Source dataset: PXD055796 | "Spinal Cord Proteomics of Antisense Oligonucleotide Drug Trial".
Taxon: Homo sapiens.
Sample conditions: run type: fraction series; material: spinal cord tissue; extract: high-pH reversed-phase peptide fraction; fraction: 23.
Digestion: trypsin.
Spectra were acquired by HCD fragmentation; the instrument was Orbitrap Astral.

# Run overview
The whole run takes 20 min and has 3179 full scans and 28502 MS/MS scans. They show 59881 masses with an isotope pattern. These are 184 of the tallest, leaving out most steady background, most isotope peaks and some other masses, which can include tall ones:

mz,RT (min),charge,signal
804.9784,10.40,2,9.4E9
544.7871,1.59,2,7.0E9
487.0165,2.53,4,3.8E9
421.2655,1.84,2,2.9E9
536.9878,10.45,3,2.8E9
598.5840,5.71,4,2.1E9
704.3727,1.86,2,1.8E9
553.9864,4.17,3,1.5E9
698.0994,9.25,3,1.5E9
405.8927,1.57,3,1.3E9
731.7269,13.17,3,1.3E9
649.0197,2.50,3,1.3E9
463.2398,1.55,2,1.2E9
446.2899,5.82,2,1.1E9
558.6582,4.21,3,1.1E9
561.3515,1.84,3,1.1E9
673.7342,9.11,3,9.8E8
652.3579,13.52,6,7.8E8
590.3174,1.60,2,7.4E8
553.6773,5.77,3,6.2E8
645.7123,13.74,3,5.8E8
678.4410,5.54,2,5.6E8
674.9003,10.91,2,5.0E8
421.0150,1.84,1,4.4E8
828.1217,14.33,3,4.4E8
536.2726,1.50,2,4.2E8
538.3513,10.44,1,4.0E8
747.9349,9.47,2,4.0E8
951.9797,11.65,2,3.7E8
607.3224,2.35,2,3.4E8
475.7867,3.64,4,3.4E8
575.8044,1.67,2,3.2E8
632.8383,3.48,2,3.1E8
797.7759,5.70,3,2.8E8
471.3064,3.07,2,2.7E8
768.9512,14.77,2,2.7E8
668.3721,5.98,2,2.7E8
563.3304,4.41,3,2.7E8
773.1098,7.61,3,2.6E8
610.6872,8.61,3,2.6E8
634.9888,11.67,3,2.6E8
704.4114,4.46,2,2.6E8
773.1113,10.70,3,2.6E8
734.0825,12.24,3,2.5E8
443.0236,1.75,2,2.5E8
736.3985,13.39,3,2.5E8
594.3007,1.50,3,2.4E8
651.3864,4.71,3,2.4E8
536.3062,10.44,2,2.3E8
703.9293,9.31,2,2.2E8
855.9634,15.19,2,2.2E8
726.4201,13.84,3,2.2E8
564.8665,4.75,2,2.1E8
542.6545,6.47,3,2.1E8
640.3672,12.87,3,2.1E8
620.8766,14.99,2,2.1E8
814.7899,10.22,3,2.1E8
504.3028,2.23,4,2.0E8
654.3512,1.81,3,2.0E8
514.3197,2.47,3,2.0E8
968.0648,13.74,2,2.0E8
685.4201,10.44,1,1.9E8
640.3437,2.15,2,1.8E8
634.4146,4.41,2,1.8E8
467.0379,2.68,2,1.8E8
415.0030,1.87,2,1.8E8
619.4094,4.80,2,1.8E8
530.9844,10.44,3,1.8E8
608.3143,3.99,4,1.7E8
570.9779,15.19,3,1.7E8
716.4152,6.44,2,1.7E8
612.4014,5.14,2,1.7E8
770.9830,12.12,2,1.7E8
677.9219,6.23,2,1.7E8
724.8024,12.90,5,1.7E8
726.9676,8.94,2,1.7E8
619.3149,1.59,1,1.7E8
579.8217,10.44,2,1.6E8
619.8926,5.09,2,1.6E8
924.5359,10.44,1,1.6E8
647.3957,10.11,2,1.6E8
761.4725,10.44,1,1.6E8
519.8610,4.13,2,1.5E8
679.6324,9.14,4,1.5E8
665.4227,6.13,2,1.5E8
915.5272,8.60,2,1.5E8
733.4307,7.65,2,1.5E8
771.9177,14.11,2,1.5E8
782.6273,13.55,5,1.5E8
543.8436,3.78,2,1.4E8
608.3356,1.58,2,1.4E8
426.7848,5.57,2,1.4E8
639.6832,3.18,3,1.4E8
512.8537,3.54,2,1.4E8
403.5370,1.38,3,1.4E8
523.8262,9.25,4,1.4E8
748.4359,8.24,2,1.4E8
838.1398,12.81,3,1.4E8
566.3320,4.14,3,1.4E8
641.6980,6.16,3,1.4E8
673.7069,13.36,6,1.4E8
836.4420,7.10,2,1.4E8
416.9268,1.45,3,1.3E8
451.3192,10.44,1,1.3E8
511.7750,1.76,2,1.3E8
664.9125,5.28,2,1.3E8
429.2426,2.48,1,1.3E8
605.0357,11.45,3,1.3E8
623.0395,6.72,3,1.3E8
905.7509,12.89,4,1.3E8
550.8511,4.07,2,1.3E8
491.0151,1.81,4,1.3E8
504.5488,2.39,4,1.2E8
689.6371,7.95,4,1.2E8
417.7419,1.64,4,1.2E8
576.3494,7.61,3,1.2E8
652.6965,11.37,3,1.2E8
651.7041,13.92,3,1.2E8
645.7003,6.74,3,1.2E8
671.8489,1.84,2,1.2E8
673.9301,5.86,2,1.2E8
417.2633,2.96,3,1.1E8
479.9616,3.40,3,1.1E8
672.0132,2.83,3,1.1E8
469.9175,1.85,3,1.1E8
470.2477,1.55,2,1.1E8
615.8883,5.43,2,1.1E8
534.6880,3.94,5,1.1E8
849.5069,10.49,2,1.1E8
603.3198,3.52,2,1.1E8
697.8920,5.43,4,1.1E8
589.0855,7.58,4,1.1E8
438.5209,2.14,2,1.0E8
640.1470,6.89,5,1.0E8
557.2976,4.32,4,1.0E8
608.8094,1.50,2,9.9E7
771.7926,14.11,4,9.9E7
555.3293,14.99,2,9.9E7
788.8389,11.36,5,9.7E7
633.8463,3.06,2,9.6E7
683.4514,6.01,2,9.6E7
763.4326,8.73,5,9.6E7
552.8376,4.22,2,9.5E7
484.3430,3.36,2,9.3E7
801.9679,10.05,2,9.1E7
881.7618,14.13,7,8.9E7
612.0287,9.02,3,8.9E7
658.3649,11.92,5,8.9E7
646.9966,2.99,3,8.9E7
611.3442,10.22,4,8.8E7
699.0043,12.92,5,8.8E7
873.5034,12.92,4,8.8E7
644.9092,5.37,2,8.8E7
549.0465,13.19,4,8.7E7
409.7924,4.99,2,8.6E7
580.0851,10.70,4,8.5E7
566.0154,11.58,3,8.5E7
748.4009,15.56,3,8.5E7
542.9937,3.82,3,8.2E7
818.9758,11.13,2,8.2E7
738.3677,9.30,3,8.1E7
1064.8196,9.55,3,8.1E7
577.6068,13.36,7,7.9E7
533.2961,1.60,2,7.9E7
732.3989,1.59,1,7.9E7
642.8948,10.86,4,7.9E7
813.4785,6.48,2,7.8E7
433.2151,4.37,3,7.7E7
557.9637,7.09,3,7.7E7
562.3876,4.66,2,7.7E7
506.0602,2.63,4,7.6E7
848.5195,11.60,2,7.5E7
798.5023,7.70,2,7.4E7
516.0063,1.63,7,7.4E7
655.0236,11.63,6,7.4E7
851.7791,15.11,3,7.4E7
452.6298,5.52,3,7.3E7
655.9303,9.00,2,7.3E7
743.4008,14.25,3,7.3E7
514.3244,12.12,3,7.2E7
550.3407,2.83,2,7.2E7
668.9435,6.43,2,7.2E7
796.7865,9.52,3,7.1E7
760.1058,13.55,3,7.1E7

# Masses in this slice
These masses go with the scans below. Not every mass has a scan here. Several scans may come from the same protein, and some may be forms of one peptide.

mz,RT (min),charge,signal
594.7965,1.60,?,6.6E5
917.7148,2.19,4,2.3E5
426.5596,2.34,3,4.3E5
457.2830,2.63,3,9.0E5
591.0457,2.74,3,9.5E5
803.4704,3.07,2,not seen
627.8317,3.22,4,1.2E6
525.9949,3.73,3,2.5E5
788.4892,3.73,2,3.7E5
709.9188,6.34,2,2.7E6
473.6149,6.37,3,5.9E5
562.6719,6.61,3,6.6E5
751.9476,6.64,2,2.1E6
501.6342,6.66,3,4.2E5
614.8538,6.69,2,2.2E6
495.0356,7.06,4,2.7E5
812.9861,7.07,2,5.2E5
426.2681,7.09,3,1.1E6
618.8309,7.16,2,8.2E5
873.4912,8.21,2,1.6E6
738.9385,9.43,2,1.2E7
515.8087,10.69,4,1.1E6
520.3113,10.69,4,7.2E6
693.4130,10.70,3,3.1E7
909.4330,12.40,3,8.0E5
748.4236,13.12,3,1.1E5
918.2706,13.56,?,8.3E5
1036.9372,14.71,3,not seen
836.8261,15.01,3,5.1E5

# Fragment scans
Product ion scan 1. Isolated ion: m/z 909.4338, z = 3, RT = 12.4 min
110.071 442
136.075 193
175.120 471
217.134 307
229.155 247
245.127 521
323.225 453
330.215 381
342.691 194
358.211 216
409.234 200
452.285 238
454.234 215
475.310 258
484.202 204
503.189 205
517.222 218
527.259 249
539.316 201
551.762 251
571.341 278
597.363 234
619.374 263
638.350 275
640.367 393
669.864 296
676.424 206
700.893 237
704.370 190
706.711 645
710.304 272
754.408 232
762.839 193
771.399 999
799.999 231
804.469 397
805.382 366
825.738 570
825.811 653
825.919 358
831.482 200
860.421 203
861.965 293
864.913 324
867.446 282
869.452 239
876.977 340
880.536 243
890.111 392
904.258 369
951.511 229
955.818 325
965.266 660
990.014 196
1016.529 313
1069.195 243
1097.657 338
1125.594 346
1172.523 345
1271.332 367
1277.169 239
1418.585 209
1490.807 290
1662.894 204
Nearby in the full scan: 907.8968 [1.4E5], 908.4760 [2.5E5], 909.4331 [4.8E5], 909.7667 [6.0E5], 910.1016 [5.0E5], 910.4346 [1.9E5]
Candidate peptides: {"(+304.21)-FSTMPFIYC(+57.02)NINEVC(+57.02)HYAR": "fairly confident, 90%"}
Assignments:
b4 771.399
y1 175.120
immonium H 110.071
b3 640.367
y6 805.382
b1 452.285
y11-17 1418.585
b2 539.316
immonium Y 136.075

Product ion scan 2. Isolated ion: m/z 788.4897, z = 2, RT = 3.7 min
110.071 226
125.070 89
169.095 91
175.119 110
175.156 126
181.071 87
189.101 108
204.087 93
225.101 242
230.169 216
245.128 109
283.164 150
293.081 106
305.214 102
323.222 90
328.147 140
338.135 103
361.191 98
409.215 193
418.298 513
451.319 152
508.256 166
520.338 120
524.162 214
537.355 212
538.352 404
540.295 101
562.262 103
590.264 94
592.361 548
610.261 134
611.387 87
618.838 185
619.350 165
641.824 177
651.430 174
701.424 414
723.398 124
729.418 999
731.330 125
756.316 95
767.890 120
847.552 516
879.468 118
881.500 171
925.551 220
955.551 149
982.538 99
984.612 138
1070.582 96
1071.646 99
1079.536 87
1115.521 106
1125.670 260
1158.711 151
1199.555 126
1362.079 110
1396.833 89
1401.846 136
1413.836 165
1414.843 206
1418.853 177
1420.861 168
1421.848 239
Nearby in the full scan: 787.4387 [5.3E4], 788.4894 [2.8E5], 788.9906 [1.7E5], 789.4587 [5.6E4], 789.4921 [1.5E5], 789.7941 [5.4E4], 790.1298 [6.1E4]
Candidate peptides: {"(+304.21)-LSSHPVLSK(+304.21)": "confident, 99%"}
Assignments:
b4 729.418
b3 592.361
y5 847.552
b1 418.298
a4 701.424
y2 538.352
b8 1125.670
immonium H 110.071
b6 925.551
y3 651.430
y1 451.319
y6 984.612
y2-18 520.338
tag ion 305.214
y7 1071.646

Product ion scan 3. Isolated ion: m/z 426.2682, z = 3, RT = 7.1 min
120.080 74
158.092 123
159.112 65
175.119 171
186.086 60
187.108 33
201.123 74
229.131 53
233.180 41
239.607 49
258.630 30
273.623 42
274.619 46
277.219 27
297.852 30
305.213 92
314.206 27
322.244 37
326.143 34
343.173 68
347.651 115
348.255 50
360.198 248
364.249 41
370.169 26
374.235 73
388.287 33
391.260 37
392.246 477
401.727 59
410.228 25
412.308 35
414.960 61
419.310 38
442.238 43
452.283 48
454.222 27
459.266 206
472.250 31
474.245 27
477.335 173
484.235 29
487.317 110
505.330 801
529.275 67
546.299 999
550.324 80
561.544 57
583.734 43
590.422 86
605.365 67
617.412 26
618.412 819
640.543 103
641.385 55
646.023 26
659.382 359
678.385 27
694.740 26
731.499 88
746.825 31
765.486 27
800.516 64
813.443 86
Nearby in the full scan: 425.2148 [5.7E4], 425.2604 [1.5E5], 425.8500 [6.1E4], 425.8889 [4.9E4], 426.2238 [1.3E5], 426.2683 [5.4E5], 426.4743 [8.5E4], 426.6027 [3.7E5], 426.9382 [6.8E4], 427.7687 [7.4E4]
Candidate peptides: {"(+304.21)-SLLLSVNAR": "confident, 99%"}
Assignments:
y5 546.299
b3 618.412
b2 505.330
b1 392.246
y6 659.382
y3 360.198
y4 459.266
a2 477.335
y1 175.119
y1-17 158.092
b2-18 487.317
tag ion 305.213
b4 731.499
a3 590.422
int LS 201.123
y3-17 343.173
y5-17 529.275
int SV-28 159.112
b5-18 800.516
int NA 186.086
y2-17 229.131
y4-17 442.238
a1 364.249
int SV 187.108
int LLS 314.206

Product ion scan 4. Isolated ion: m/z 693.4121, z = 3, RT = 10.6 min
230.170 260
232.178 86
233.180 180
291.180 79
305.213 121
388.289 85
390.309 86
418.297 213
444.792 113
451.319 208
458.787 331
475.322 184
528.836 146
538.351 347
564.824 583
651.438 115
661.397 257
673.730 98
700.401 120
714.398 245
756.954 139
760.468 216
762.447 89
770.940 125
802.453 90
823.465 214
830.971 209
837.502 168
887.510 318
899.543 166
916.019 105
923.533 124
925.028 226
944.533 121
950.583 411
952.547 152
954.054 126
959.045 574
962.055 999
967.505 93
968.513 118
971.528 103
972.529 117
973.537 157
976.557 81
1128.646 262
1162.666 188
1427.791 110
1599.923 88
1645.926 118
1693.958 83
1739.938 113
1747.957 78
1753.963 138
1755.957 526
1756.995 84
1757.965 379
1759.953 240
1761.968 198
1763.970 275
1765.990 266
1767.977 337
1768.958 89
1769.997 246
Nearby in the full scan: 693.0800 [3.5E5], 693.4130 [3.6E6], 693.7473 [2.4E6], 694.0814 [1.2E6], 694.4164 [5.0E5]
Candidate peptides: {"(+304.21)-LGWVRPDLGELSK(+304.21)": "confident, 99%"}
Assignments:
b7^2+ 564.824
y6 950.583
y2 538.351
b5^2+ 458.787
b7 1128.646
b3 661.397
b10^2+ 714.398
b4 760.468
b1 418.297
y12^2+ 830.971
y1 451.319
y8 1162.666
b2 475.322
y5 837.502
b5-17 899.543
b11^2+ 770.940
tag ion 305.213
y3 651.438
b10 1427.791
y11^2+ 802.453
a1 390.309

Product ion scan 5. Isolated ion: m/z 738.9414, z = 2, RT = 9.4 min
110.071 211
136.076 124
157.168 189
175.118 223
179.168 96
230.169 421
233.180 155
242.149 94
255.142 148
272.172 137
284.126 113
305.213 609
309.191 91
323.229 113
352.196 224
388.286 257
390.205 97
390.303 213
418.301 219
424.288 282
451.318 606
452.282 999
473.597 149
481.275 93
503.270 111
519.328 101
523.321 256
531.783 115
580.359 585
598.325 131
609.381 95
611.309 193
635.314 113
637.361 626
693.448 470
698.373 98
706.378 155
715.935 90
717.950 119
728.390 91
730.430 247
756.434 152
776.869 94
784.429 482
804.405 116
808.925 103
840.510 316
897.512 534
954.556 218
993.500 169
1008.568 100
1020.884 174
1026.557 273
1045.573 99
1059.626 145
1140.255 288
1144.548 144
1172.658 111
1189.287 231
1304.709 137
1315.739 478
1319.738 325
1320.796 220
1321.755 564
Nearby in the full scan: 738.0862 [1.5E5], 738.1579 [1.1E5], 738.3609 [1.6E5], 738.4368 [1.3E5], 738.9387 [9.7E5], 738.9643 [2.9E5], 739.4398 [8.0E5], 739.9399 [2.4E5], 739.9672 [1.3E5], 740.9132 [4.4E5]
Candidate peptides: {"(+304.21)-FANFIEK(+304.21)": "confident, 99%"}
Assignments:
b1 452.282
b3 637.361
tag ion 305.213
y1 451.318
y2 580.359
b5 897.512
b4 784.429
y3 693.448
y4 840.510
a1 424.288
b6 1026.557
b2 523.321
parent-17^2+ 730.430
y5 954.556
a4 756.434
y6-17 1008.568

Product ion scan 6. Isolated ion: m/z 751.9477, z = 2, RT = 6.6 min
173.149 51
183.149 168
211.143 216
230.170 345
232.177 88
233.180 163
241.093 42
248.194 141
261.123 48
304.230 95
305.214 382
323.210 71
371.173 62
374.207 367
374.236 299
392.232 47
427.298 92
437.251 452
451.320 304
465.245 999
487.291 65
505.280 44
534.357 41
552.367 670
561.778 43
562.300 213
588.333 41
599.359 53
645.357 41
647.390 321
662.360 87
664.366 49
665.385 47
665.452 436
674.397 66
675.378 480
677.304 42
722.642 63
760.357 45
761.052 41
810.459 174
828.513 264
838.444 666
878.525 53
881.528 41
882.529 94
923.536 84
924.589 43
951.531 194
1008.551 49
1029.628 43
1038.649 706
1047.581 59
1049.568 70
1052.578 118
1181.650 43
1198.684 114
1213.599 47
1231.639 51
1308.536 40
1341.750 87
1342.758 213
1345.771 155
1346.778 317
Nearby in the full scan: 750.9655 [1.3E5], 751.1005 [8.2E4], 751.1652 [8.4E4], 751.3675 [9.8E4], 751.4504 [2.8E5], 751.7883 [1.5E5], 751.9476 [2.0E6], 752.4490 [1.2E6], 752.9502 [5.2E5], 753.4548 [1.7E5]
Candidate peptides: {"(+304.21)-C(+57.02)PLYITK(+304.21)": "confident, 99%"}
Assignments:
b1 465.245
y6 1038.649
y2 552.367
b4 838.444
b3 675.378
a1 437.251
y3 665.452
tag ion 305.214
int PLY 374.207
a3 647.390
y1 451.320
y4 828.513
int PL 211.143
b2 562.300
b5 951.531
int PL-28 183.149
b6 1052.578
a5 923.536
int PLYI 487.291
y2-18 534.357

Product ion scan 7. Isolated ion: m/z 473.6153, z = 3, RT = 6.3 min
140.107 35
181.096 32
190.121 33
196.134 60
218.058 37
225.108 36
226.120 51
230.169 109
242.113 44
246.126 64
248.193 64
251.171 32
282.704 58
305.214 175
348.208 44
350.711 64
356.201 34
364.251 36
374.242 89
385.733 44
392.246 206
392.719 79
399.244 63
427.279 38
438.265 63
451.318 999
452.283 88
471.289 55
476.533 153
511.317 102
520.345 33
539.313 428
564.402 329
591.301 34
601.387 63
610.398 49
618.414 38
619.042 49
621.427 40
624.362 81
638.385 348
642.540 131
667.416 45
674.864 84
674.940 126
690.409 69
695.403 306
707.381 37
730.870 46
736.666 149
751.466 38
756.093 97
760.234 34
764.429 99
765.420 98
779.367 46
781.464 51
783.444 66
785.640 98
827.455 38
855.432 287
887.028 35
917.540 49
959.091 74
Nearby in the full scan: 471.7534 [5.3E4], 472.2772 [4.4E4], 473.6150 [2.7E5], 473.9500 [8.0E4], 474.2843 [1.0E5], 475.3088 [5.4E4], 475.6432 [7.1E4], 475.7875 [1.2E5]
Candidate peptides: {"(+304.21)-SFVGC(+57.02)IK(+304.21)": "tentative, 60%", "(+304.21)-SFVGC(+57.02)LK(+304.21)": "doubtful, 35%"}
The I/L forms fit the peaks equally well.
Assignments (top candidate):
y1 451.318
b2 539.313
b3 638.385
y2 564.402
b4 695.403
b5 855.432
b1 392.246
tag ion 305.214
a2 511.317
y4-17 764.429
y2^2+ 282.704
int GC(+57.02) 218.058
a1 364.251

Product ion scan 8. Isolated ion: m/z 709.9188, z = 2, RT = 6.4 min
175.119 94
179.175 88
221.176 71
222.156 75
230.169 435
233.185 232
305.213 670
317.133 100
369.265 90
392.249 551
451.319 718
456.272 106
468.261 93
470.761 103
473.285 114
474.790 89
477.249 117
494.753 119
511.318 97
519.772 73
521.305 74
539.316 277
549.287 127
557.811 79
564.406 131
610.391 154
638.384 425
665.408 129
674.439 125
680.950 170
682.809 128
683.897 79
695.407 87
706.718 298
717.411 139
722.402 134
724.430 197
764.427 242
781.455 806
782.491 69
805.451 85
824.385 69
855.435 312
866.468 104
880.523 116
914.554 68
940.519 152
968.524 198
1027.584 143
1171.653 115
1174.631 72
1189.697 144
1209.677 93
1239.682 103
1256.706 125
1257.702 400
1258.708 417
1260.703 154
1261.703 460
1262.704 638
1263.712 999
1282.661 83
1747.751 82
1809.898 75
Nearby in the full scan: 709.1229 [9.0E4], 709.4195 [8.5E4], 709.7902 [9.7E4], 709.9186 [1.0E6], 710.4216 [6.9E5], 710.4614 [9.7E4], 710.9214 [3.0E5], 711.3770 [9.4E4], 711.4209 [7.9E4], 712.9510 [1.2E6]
Candidate peptides: {"(+304.21)-SFVGC(+57.02)IK(+304.21)": "tentative, 60%", "(+304.21)-SFVGC(+57.02)LK(+304.21)": "doubtful, 35%"}
The I/L forms fit the peaks equally well.
Assignments (top candidate):
y4 781.455
y1 451.319
tag ion 305.213
b1 392.249
b3 638.384
b5 855.435
b2 539.316
y4-17 764.427
b6 968.524
y3 724.430
a3 610.391
a6 940.519
y6 1027.584
y2 564.406
y5 880.523
a2 511.318
b4 695.407
b2-18 521.305

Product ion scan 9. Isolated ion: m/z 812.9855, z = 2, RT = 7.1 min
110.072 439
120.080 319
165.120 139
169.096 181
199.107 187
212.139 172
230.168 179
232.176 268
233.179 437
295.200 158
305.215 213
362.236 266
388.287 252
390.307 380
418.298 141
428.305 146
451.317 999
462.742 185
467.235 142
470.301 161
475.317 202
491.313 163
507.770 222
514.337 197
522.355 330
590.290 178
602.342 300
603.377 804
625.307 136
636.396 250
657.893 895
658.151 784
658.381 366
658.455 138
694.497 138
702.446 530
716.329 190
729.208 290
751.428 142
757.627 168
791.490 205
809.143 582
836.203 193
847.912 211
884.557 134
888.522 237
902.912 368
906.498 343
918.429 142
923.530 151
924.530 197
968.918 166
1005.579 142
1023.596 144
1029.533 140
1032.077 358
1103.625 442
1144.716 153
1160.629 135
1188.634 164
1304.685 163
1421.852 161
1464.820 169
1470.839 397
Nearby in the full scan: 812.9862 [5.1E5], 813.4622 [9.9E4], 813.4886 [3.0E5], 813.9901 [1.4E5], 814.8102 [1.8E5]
Candidate peptides: {"(+304.21)-GIQVWTNAK(+304.21)": "confident, 99%"}
Assignments:
y1 451.317
b3 603.377
b4 702.446
b7 1103.625
y5-17 906.498
y2 522.355
b1 362.236
y3 636.396
b5 888.522
tag ion 305.215
b2 475.317
y5 923.530
y6-17 1005.579

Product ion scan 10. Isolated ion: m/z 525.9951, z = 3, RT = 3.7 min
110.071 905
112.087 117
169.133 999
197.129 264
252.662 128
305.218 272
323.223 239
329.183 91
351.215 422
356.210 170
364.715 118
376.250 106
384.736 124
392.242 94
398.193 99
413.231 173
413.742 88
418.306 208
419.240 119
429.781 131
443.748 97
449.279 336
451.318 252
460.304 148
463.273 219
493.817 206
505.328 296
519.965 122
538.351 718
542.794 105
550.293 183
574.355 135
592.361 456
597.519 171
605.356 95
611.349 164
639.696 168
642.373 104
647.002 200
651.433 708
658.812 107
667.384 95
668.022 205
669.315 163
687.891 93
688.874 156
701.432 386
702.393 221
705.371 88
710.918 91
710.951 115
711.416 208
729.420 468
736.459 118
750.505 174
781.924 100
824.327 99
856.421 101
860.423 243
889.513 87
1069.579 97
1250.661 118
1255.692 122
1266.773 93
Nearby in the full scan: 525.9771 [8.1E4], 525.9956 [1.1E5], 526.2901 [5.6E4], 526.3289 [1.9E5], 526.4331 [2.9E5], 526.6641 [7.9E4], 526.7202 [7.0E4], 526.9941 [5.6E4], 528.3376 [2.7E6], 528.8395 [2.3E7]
Same neutral mass as scan 2, in a different charge state and at about the same time. Recurring here: scan 2's b3, b4, y1, y2 and y3.
Candidate peptides: {"(+304.21)-LSSHPVLSK(+304.21)": "confident, 99%"}
Assignments:
immonium H 110.071
y2 538.351
y3 651.433
b4 729.420
b3 592.361
b2 505.328
y1 451.318
b6^2+ 463.273
b4-18 711.416
y4 750.505
b4-18^2+ 356.210
b3-18 574.355
b5^2+ 413.742

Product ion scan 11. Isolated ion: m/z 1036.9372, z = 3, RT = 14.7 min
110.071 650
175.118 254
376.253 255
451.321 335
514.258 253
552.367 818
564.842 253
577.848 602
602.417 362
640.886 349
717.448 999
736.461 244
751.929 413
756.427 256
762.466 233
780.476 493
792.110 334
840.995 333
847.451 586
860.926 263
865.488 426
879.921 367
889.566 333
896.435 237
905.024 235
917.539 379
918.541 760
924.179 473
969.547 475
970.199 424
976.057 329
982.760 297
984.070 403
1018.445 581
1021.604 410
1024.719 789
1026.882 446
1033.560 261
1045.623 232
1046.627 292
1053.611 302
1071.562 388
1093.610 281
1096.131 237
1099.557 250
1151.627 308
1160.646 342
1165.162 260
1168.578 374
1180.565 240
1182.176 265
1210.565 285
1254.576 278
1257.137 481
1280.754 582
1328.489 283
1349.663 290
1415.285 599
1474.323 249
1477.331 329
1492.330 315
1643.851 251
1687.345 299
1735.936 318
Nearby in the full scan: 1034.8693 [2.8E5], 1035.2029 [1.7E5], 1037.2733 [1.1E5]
Candidate peptides: {"(+304.21)-ALLDSLQLGPDSLTVHLIHEVTK(+304.21) picked at isotope +1": "fairly confident, 90%"}
Assignments:
b4 717.448
y2 552.367
y5 13C 918.541
immonium H 110.071
y8 1280.754
y4 780.476
y5 917.539
b3 602.417
y8^2+ 640.886
y1 451.321
y12^2+ 840.995
b7 13C 1046.627
b1 376.253
b18^2+ 1096.131
y4-18 762.466
b7 1045.623

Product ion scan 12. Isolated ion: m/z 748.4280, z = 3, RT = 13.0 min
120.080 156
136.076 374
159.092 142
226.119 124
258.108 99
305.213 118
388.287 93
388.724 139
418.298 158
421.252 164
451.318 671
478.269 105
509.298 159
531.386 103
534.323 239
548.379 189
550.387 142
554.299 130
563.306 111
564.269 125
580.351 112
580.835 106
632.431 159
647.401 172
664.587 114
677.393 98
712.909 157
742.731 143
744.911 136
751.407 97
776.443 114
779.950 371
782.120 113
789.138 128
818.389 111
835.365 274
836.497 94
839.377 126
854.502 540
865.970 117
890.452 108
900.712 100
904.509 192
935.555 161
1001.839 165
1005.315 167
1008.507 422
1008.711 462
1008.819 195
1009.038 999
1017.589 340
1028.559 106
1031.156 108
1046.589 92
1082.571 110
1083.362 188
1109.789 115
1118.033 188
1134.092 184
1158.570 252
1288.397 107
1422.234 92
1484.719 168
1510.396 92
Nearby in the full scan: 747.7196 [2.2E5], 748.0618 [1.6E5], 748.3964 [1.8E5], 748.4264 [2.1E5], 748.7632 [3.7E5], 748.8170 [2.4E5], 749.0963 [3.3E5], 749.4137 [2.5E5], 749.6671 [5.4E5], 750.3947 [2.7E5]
Candidate peptides: {"(+304.21)-TQLEQLYQWAQVK(+304.21)": "confident, 99%"}
Assignments:
y1 451.318
immonium Y 136.076
b6 1017.589
b2 534.323
b5 904.509
b3 647.401
y5 935.555
y2 550.387
immonium W 159.092
tag ion 305.213
b4 776.443
y6-17 1046.589

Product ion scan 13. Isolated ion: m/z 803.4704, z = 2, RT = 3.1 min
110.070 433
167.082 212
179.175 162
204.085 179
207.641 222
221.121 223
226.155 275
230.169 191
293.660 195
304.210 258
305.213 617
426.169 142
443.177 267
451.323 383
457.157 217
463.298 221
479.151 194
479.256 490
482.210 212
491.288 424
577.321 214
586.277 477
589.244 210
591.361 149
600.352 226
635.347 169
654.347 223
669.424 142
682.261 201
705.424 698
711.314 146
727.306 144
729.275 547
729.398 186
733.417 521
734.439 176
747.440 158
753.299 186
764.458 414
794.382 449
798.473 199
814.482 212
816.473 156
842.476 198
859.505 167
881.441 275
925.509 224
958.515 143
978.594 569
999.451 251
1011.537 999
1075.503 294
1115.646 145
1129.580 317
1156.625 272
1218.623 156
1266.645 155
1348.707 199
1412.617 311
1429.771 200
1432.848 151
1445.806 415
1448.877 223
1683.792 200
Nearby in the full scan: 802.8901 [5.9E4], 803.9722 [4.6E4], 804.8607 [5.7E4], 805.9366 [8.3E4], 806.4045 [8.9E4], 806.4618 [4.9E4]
Candidate peptides: {"(+304.21)-WHTLQANK(+304.21)": "confident, 98%"}
Assignments:
tag ion 305.213
y6 978.594
immonium H 110.070
b1 491.288
y4 764.458
y1 451.323
a2 600.352
a1 463.298
a4 814.482
b4 842.476
b3 729.398
y4-17 747.440
y7 1115.646

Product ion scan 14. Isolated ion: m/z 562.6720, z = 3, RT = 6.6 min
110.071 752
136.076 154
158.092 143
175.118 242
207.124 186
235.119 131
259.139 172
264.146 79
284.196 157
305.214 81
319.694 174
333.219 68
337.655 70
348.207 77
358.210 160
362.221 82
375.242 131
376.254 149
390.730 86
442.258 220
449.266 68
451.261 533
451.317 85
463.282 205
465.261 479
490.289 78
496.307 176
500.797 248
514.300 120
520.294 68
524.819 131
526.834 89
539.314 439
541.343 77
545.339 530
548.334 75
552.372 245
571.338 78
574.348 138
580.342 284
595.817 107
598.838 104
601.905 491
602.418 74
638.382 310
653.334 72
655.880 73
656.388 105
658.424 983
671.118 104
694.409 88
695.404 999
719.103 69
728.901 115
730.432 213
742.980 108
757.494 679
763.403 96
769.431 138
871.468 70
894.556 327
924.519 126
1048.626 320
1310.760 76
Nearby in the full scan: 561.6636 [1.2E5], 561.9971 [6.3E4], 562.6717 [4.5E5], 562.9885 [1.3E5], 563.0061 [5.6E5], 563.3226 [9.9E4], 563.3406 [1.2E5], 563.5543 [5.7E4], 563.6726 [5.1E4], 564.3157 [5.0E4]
Candidate peptides: {"(+304.21)-AYVGPHVLAVVTR": "confident, 99%"}
Assignments:
b4 695.404
y6 658.424
immonium H 110.071
y7 757.494
y5 545.339
b6^2+ 465.261
b2 539.314
y8 894.556
y10 1048.626
b3 638.382
y1 175.118
int PH-28 207.124
y9^2+ 496.307
y2-17 259.139
y3-17 358.210
int VLA 284.196
immonium Y 136.076
b1 376.254
y1-17 158.092
y11^2+ 574.348
y10^2+ 524.819
y3 375.242
int PH 235.119
b10^2+ 656.388
tag ion 305.214
b8^2+ 571.338
y12 1310.760
y12^2+ 655.880

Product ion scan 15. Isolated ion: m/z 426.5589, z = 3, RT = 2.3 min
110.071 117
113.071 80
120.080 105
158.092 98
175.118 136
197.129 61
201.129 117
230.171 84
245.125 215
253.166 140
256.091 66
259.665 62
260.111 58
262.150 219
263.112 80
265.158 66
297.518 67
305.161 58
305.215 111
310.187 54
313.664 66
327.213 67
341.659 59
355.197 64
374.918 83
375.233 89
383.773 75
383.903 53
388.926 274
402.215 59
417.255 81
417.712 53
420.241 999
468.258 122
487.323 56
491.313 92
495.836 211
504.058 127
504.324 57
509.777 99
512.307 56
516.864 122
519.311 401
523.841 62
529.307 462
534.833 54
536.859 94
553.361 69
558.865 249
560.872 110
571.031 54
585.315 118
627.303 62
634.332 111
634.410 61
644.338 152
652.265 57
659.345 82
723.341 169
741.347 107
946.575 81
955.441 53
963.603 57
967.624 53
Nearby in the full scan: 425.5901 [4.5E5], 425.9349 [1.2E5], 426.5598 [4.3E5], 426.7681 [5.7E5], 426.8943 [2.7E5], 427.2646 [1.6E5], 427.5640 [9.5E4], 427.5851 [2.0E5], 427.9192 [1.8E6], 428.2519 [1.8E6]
Candidate peptides: {"(+304.21)-DVDDAT(-18.01)LSR": "fairly confident, 85%", "another sequence or form": "doubtful, 15%"}
Assignments:
b1 420.241
y5 529.307
b2 519.311
y2 262.150
y2-17 245.125
y6 644.338
y1 175.118
tag ion 305.215
b3 634.332
y7-18 741.347
y1-17 158.092
a2 491.313
y3 375.233
y6-18^2+ 313.664
y5^2+ 265.158
int AT(-18.01)LS 355.197
y6-17 627.303
int T(-18.01)L 197.129

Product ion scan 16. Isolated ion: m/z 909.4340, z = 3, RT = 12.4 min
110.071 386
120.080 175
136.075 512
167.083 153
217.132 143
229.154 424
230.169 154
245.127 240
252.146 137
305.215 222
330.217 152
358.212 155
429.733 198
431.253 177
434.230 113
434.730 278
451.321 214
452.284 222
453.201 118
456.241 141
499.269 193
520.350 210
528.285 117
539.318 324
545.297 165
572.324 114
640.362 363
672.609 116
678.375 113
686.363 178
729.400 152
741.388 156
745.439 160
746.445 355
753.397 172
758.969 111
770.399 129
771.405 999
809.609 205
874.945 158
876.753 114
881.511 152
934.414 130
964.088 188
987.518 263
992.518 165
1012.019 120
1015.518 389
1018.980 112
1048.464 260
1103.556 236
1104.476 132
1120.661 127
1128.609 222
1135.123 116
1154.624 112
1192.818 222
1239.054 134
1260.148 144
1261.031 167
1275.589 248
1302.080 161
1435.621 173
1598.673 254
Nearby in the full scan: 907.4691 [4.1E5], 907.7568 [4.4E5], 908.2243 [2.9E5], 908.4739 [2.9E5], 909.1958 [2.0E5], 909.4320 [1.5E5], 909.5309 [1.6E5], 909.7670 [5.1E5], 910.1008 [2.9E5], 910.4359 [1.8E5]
The same precursor as scan 1 and at about the same time. The peaks in common include that scan's b1, b2, b3 and b4.
Candidate peptides: {"(+304.21)-FSTMPFIYC(+57.02)NINEVC(+57.02)HYAR": "confident, 99%"}
Assignments:
b4 771.405
immonium Y 136.075
b6 1015.518
immonium H 110.071
b3 640.362
b2 539.318
y8 1048.464
y12 1598.673
y10 1275.589
b7 1128.609
tag ion 305.215
b1 452.284
immonium F 120.080
y11 1435.621
b4-18 753.397
int PFI 358.212
y7 934.414

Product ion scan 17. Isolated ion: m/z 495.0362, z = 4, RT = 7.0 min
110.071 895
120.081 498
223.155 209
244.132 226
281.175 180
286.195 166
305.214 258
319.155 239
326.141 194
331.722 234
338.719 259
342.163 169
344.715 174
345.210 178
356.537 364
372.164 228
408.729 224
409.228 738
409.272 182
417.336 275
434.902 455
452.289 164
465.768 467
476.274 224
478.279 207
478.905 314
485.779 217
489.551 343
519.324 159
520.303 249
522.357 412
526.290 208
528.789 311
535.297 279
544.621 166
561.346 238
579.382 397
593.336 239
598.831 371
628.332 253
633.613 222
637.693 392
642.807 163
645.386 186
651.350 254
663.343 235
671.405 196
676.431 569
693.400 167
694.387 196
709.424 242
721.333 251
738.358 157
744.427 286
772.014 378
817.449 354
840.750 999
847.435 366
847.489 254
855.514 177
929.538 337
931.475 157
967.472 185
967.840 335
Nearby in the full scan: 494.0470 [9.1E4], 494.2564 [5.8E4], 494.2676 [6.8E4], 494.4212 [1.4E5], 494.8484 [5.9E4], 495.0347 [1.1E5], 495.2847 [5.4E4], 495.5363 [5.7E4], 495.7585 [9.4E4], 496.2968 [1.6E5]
Candidate peptides: {"(+304.21)-FHVELHFSPGAK(+304.21)": "confident, 99%"}
Assignments:
immonium H 110.071
b4^2+ 409.228
y4 676.431
immonium F 120.081
b5^2+ 465.768
y2 522.357
y3 579.382
b7-18^2+ 598.831
b6^3+ 356.537
b4 817.449
y4^2+ 338.719
tag ion 305.214
b8^2+ 651.350
a2 561.346
int HFS 372.164
b3^2+ 344.715
b1 452.289

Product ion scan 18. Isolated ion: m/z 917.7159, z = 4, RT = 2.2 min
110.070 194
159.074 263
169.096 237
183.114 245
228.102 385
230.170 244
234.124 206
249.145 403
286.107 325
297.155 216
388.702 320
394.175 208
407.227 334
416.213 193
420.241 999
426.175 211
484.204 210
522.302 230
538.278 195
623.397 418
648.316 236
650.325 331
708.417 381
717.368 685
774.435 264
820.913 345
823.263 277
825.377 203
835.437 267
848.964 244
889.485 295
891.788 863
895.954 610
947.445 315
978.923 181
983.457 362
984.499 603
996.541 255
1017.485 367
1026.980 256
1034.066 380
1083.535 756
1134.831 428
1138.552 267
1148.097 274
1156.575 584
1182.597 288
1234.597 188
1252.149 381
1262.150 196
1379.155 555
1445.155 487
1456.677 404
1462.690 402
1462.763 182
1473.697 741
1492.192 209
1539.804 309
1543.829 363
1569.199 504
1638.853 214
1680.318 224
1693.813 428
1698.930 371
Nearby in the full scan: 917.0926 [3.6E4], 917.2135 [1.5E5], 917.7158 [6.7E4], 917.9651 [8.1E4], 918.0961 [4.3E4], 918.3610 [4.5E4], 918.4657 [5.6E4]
Candidate peptides: {"(+304.21)-DPAEGDGAQPEETPRDGDK(+304.21)PEETQGK(+304.21) picked at isotope +2": "tentative, 60%", "another sequence or form": "tentative, 40%"}
Assignments:
b1 420.241
b4 717.368
b22-17^2+ 1456.677
y17-18^2+ 1252.149
y15^2+ 1148.097
y10^2+ 848.964
y7-17^2+ 538.278

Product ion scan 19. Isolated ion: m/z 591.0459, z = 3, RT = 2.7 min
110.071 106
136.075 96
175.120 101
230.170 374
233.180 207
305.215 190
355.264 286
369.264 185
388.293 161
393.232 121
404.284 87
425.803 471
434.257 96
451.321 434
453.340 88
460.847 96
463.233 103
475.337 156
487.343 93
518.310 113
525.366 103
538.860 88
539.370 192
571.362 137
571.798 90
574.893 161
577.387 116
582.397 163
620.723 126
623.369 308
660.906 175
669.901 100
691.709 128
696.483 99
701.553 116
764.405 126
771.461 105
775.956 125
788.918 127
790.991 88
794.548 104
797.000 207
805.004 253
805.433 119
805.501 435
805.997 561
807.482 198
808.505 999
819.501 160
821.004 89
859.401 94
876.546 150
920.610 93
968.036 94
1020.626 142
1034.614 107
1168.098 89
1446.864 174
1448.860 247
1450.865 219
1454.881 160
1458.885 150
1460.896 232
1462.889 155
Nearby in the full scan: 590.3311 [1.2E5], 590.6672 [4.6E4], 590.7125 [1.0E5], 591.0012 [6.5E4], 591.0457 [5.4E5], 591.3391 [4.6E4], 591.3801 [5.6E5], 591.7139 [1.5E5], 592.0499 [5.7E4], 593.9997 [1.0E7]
Candidate peptides: {"(+304.21)-K(+304.21)IVQAGDK(+304.21)": "confident, 98%"}
Assignments:
b2^2+ 425.803
y1 451.321
y3 623.369
b4^2+ 539.370
tag ion 305.215
b1^2+ 369.264
b7^2+ 660.906
b5^2+ 574.893
b3^2+ 475.337
y5-17 805.433
y7 1034.614

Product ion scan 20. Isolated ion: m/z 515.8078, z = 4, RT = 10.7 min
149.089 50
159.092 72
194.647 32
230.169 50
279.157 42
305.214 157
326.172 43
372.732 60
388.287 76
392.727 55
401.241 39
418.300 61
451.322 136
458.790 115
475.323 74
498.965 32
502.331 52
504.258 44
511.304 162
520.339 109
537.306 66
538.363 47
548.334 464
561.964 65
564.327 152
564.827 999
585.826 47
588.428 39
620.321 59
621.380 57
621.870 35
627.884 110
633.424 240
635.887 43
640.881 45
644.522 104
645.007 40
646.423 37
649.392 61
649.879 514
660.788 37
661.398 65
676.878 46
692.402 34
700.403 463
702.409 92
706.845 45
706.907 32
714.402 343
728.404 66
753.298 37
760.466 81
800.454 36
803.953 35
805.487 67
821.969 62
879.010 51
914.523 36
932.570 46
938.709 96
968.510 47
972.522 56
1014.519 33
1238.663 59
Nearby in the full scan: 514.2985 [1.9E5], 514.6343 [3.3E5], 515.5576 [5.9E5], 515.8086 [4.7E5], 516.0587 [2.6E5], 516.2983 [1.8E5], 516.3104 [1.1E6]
Relative to scan 4, this peptide measures about 18.01 Da lighter. Recurring here: scan 4's b1, b2, b3, b4, b5^2+, b7^2+, b10^2+ and y1. Moved by the same mass, divided by the ion's charge: that scan's y2 to 520.339, y3 to 633.424, y6 to 932.570, y12^2+ to 821.969.
Candidate peptides: {"(+304.21)-LGWVRPDLGELS(-18.01)K(+304.21)": "fairly confident, 90%"}
Assignments:
b7^2+ 564.827
b9^2+ 649.879
y10^2+ 700.403
b10^2+ 714.402
y3 633.424
parent-18^4+ 511.304
tag ion 305.214
y8-17^2+ 564.327
y1 451.322
b5^2+ 458.790
y2 520.339
b4 760.466
b2 475.323
immonium W 159.092
b3 661.398
y12^2+ 821.969
b1 418.300
y4-18^2+ 372.732
b8^2+ 621.380
y2-18 502.331
y6 932.570
b9-18^2+ 640.881
int PDL 326.172
y5-18^2+ 401.241

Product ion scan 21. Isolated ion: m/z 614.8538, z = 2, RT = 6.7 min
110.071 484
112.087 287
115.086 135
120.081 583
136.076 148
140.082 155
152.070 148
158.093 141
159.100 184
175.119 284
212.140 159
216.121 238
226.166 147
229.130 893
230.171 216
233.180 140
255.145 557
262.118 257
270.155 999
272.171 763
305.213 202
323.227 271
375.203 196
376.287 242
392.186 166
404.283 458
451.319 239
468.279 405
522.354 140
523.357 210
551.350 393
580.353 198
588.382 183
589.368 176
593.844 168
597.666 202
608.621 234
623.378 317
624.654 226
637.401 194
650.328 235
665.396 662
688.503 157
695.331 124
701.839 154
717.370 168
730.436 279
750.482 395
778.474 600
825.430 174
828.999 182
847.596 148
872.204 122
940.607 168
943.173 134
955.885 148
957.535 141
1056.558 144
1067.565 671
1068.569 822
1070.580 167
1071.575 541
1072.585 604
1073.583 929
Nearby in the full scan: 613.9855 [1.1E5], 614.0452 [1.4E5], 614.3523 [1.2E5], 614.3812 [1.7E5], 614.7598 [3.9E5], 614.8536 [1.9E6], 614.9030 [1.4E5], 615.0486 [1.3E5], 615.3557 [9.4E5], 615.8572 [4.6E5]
Candidate peptides: unidentified

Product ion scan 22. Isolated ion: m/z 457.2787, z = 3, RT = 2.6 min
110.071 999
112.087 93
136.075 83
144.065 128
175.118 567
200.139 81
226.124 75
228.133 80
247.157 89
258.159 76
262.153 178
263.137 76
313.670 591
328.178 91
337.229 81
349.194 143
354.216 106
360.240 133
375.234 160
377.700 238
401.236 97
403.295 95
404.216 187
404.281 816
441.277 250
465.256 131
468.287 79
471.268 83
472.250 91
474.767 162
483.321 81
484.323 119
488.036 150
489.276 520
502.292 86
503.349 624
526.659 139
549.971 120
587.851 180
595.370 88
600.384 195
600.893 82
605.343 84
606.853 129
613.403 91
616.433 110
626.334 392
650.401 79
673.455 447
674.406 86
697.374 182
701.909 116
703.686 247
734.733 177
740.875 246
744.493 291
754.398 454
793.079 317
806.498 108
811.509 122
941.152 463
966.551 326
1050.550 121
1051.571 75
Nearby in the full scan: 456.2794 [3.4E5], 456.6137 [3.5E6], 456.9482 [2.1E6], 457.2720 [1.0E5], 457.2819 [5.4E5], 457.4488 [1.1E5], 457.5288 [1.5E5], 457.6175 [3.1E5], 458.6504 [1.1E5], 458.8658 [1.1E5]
Candidate peptides: {"(+304.21)-VVLGAHNLSR": "confident, 99%"}
Assignments:
immonium H 110.071
b1 404.281
b2 503.349
y5^2+ 313.670
y1 175.118
y4 489.276
y7 754.398
b4 673.455
y5 626.334
y9 966.551
b5 744.493
b6^2+ 441.277
y7^2+ 377.700
y6 697.374
y2 262.153
y9-18^2+ 474.767
y3 375.234
y6^2+ 349.194
b3 616.433
immonium R-17 112.087
y4-17 472.250
y4-18 471.268
int NL-28 200.139
int NL 228.133

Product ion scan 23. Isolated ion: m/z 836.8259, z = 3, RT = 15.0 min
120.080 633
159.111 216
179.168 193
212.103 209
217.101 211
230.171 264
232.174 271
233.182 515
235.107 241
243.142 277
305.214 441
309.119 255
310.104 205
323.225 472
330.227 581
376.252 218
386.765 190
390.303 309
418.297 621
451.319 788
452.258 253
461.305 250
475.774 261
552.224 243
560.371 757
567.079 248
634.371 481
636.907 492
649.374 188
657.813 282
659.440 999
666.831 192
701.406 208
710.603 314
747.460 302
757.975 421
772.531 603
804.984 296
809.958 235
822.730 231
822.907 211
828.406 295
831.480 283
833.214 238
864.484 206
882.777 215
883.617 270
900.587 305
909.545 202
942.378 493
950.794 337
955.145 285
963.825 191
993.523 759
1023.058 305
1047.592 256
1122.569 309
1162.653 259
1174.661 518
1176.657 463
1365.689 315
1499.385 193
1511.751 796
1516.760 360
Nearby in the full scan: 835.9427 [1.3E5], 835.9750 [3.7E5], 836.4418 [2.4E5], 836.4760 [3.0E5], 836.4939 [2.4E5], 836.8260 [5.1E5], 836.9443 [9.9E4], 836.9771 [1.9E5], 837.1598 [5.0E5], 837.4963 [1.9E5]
Candidate peptides: {"(+304.21)-IESLMDEIEFLK(+304.21)K(+304.21) picked at isotope +1": "confident, 99%"}
Assignments:
b10 1511.751
y1 451.319
b6 993.523
immonium F 120.080
b1 418.297
y5^2+ 636.907
b3 634.371
tag ion 305.214
y7^2+ 757.975
b7 1122.569
a1 390.303
b4 747.460
y2 883.617

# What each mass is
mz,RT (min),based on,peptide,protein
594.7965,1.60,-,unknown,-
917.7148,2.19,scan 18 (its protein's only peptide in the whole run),(+304.21)-DPAEGDGAQPEETPRDGDK(+304.21)PEETQGK(+304.21) picked at isotope +2 (uncertain),"GANAB, if the peptide is right (rests on one peptide)"
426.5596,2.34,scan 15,(+304.21)-DVDDAT(-18.01)LSR,PRPH
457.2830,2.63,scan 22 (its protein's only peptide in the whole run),(+304.21)-VVLGAHNLSR,ELANE (rests on one peptide)
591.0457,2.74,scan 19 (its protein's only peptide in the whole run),(+304.21)-K(+304.21)IVQAGDK(+304.21),SLC25A25 (rests on one peptide)
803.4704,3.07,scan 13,(+304.21)-WHTLQANK(+304.21),LAMA1
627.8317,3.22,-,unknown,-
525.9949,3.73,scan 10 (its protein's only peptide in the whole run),(+304.21)-LSSHPVLSK(+304.21),SNX5 (rests on one peptide)
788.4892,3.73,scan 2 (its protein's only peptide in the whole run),(+304.21)-LSSHPVLSK(+304.21),SNX5 (rests on one peptide)
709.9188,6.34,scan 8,(+304.21)-SFVGC(+57.02)IK(+304.21) (I or L uncertain),LAMA1 (or a close relative)
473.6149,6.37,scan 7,(+304.21)-SFVGC(+57.02)IK(+304.21) (I or L uncertain),LAMA1 (or a close relative)
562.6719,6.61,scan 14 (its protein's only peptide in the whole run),(+304.21)-AYVGPHVLAVVTR,ATP13A2 (rests on one peptide)
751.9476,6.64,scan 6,(+304.21)-C(+57.02)PLYITK(+304.21),DPYSL2
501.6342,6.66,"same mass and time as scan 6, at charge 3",(+304.21)-C(+57.02)PLYITK(+304.21),DPYSL2
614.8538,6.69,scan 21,unknown,-
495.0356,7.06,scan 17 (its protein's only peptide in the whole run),(+304.21)-FHVELHFSPGAK(+304.21),PPIP5K2 (rests on one peptide)
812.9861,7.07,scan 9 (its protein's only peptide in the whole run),(+304.21)-GIQVWTNAK(+304.21),SNX4 (rests on one peptide)
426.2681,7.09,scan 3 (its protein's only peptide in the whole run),(+304.21)-SLLLSVNAR,GANAB (rests on one peptide)
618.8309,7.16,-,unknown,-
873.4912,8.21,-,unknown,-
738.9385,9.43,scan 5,(+304.21)-FANFIEK(+304.21),PRPH
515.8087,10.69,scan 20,(+304.21)-LGWVRPDLGELS(-18.01)K(+304.21),NDUFA8
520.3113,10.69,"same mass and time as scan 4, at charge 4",(+304.21)-LGWVRPDLGELSK(+304.21),NDUFA8
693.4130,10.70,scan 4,(+304.21)-LGWVRPDLGELSK(+304.21),NDUFA8
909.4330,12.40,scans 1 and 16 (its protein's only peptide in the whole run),(+304.21)-FSTMPFIYC(+57.02)NINEVC(+57.02)HYAR,COL4A6 (rests on one peptide)
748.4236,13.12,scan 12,(+304.21)-TQLEQLYQWAQVK(+304.21),GCLM
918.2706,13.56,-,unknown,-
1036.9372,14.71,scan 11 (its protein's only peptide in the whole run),(+304.21)-ALLDSLQLGPDSLTVHLIHEVTK(+304.21) picked at isotope +1,GANAB (rests on one peptide)
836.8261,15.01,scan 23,(+304.21)-IESLMDEIEFLK(+304.21)K(+304.21) picked at isotope +1,PRPH

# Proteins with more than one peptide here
- Scans 3 and 11: 2 peptides of Neutral alpha-glucosidase AB (GANAB, Q14697). These scans cover residues 62-84 and 165-173 of its 944 residues. Scan 18 may belong here too.
- Scans 5, 15 and 23: 3 peptides of Peripherin (PRPH, P41219). These scans cover residues 108-114, 203-211 and 218-230 of its 470 residues.
- Scans 7, 8 and 13: 2 peptides of Laminin subunit alpha-1 (LAMA1, P25391). These scans cover residues 2453-2459 and 2977-2984 of its 3075 residues. 1 of the peptides could also come from a close relative.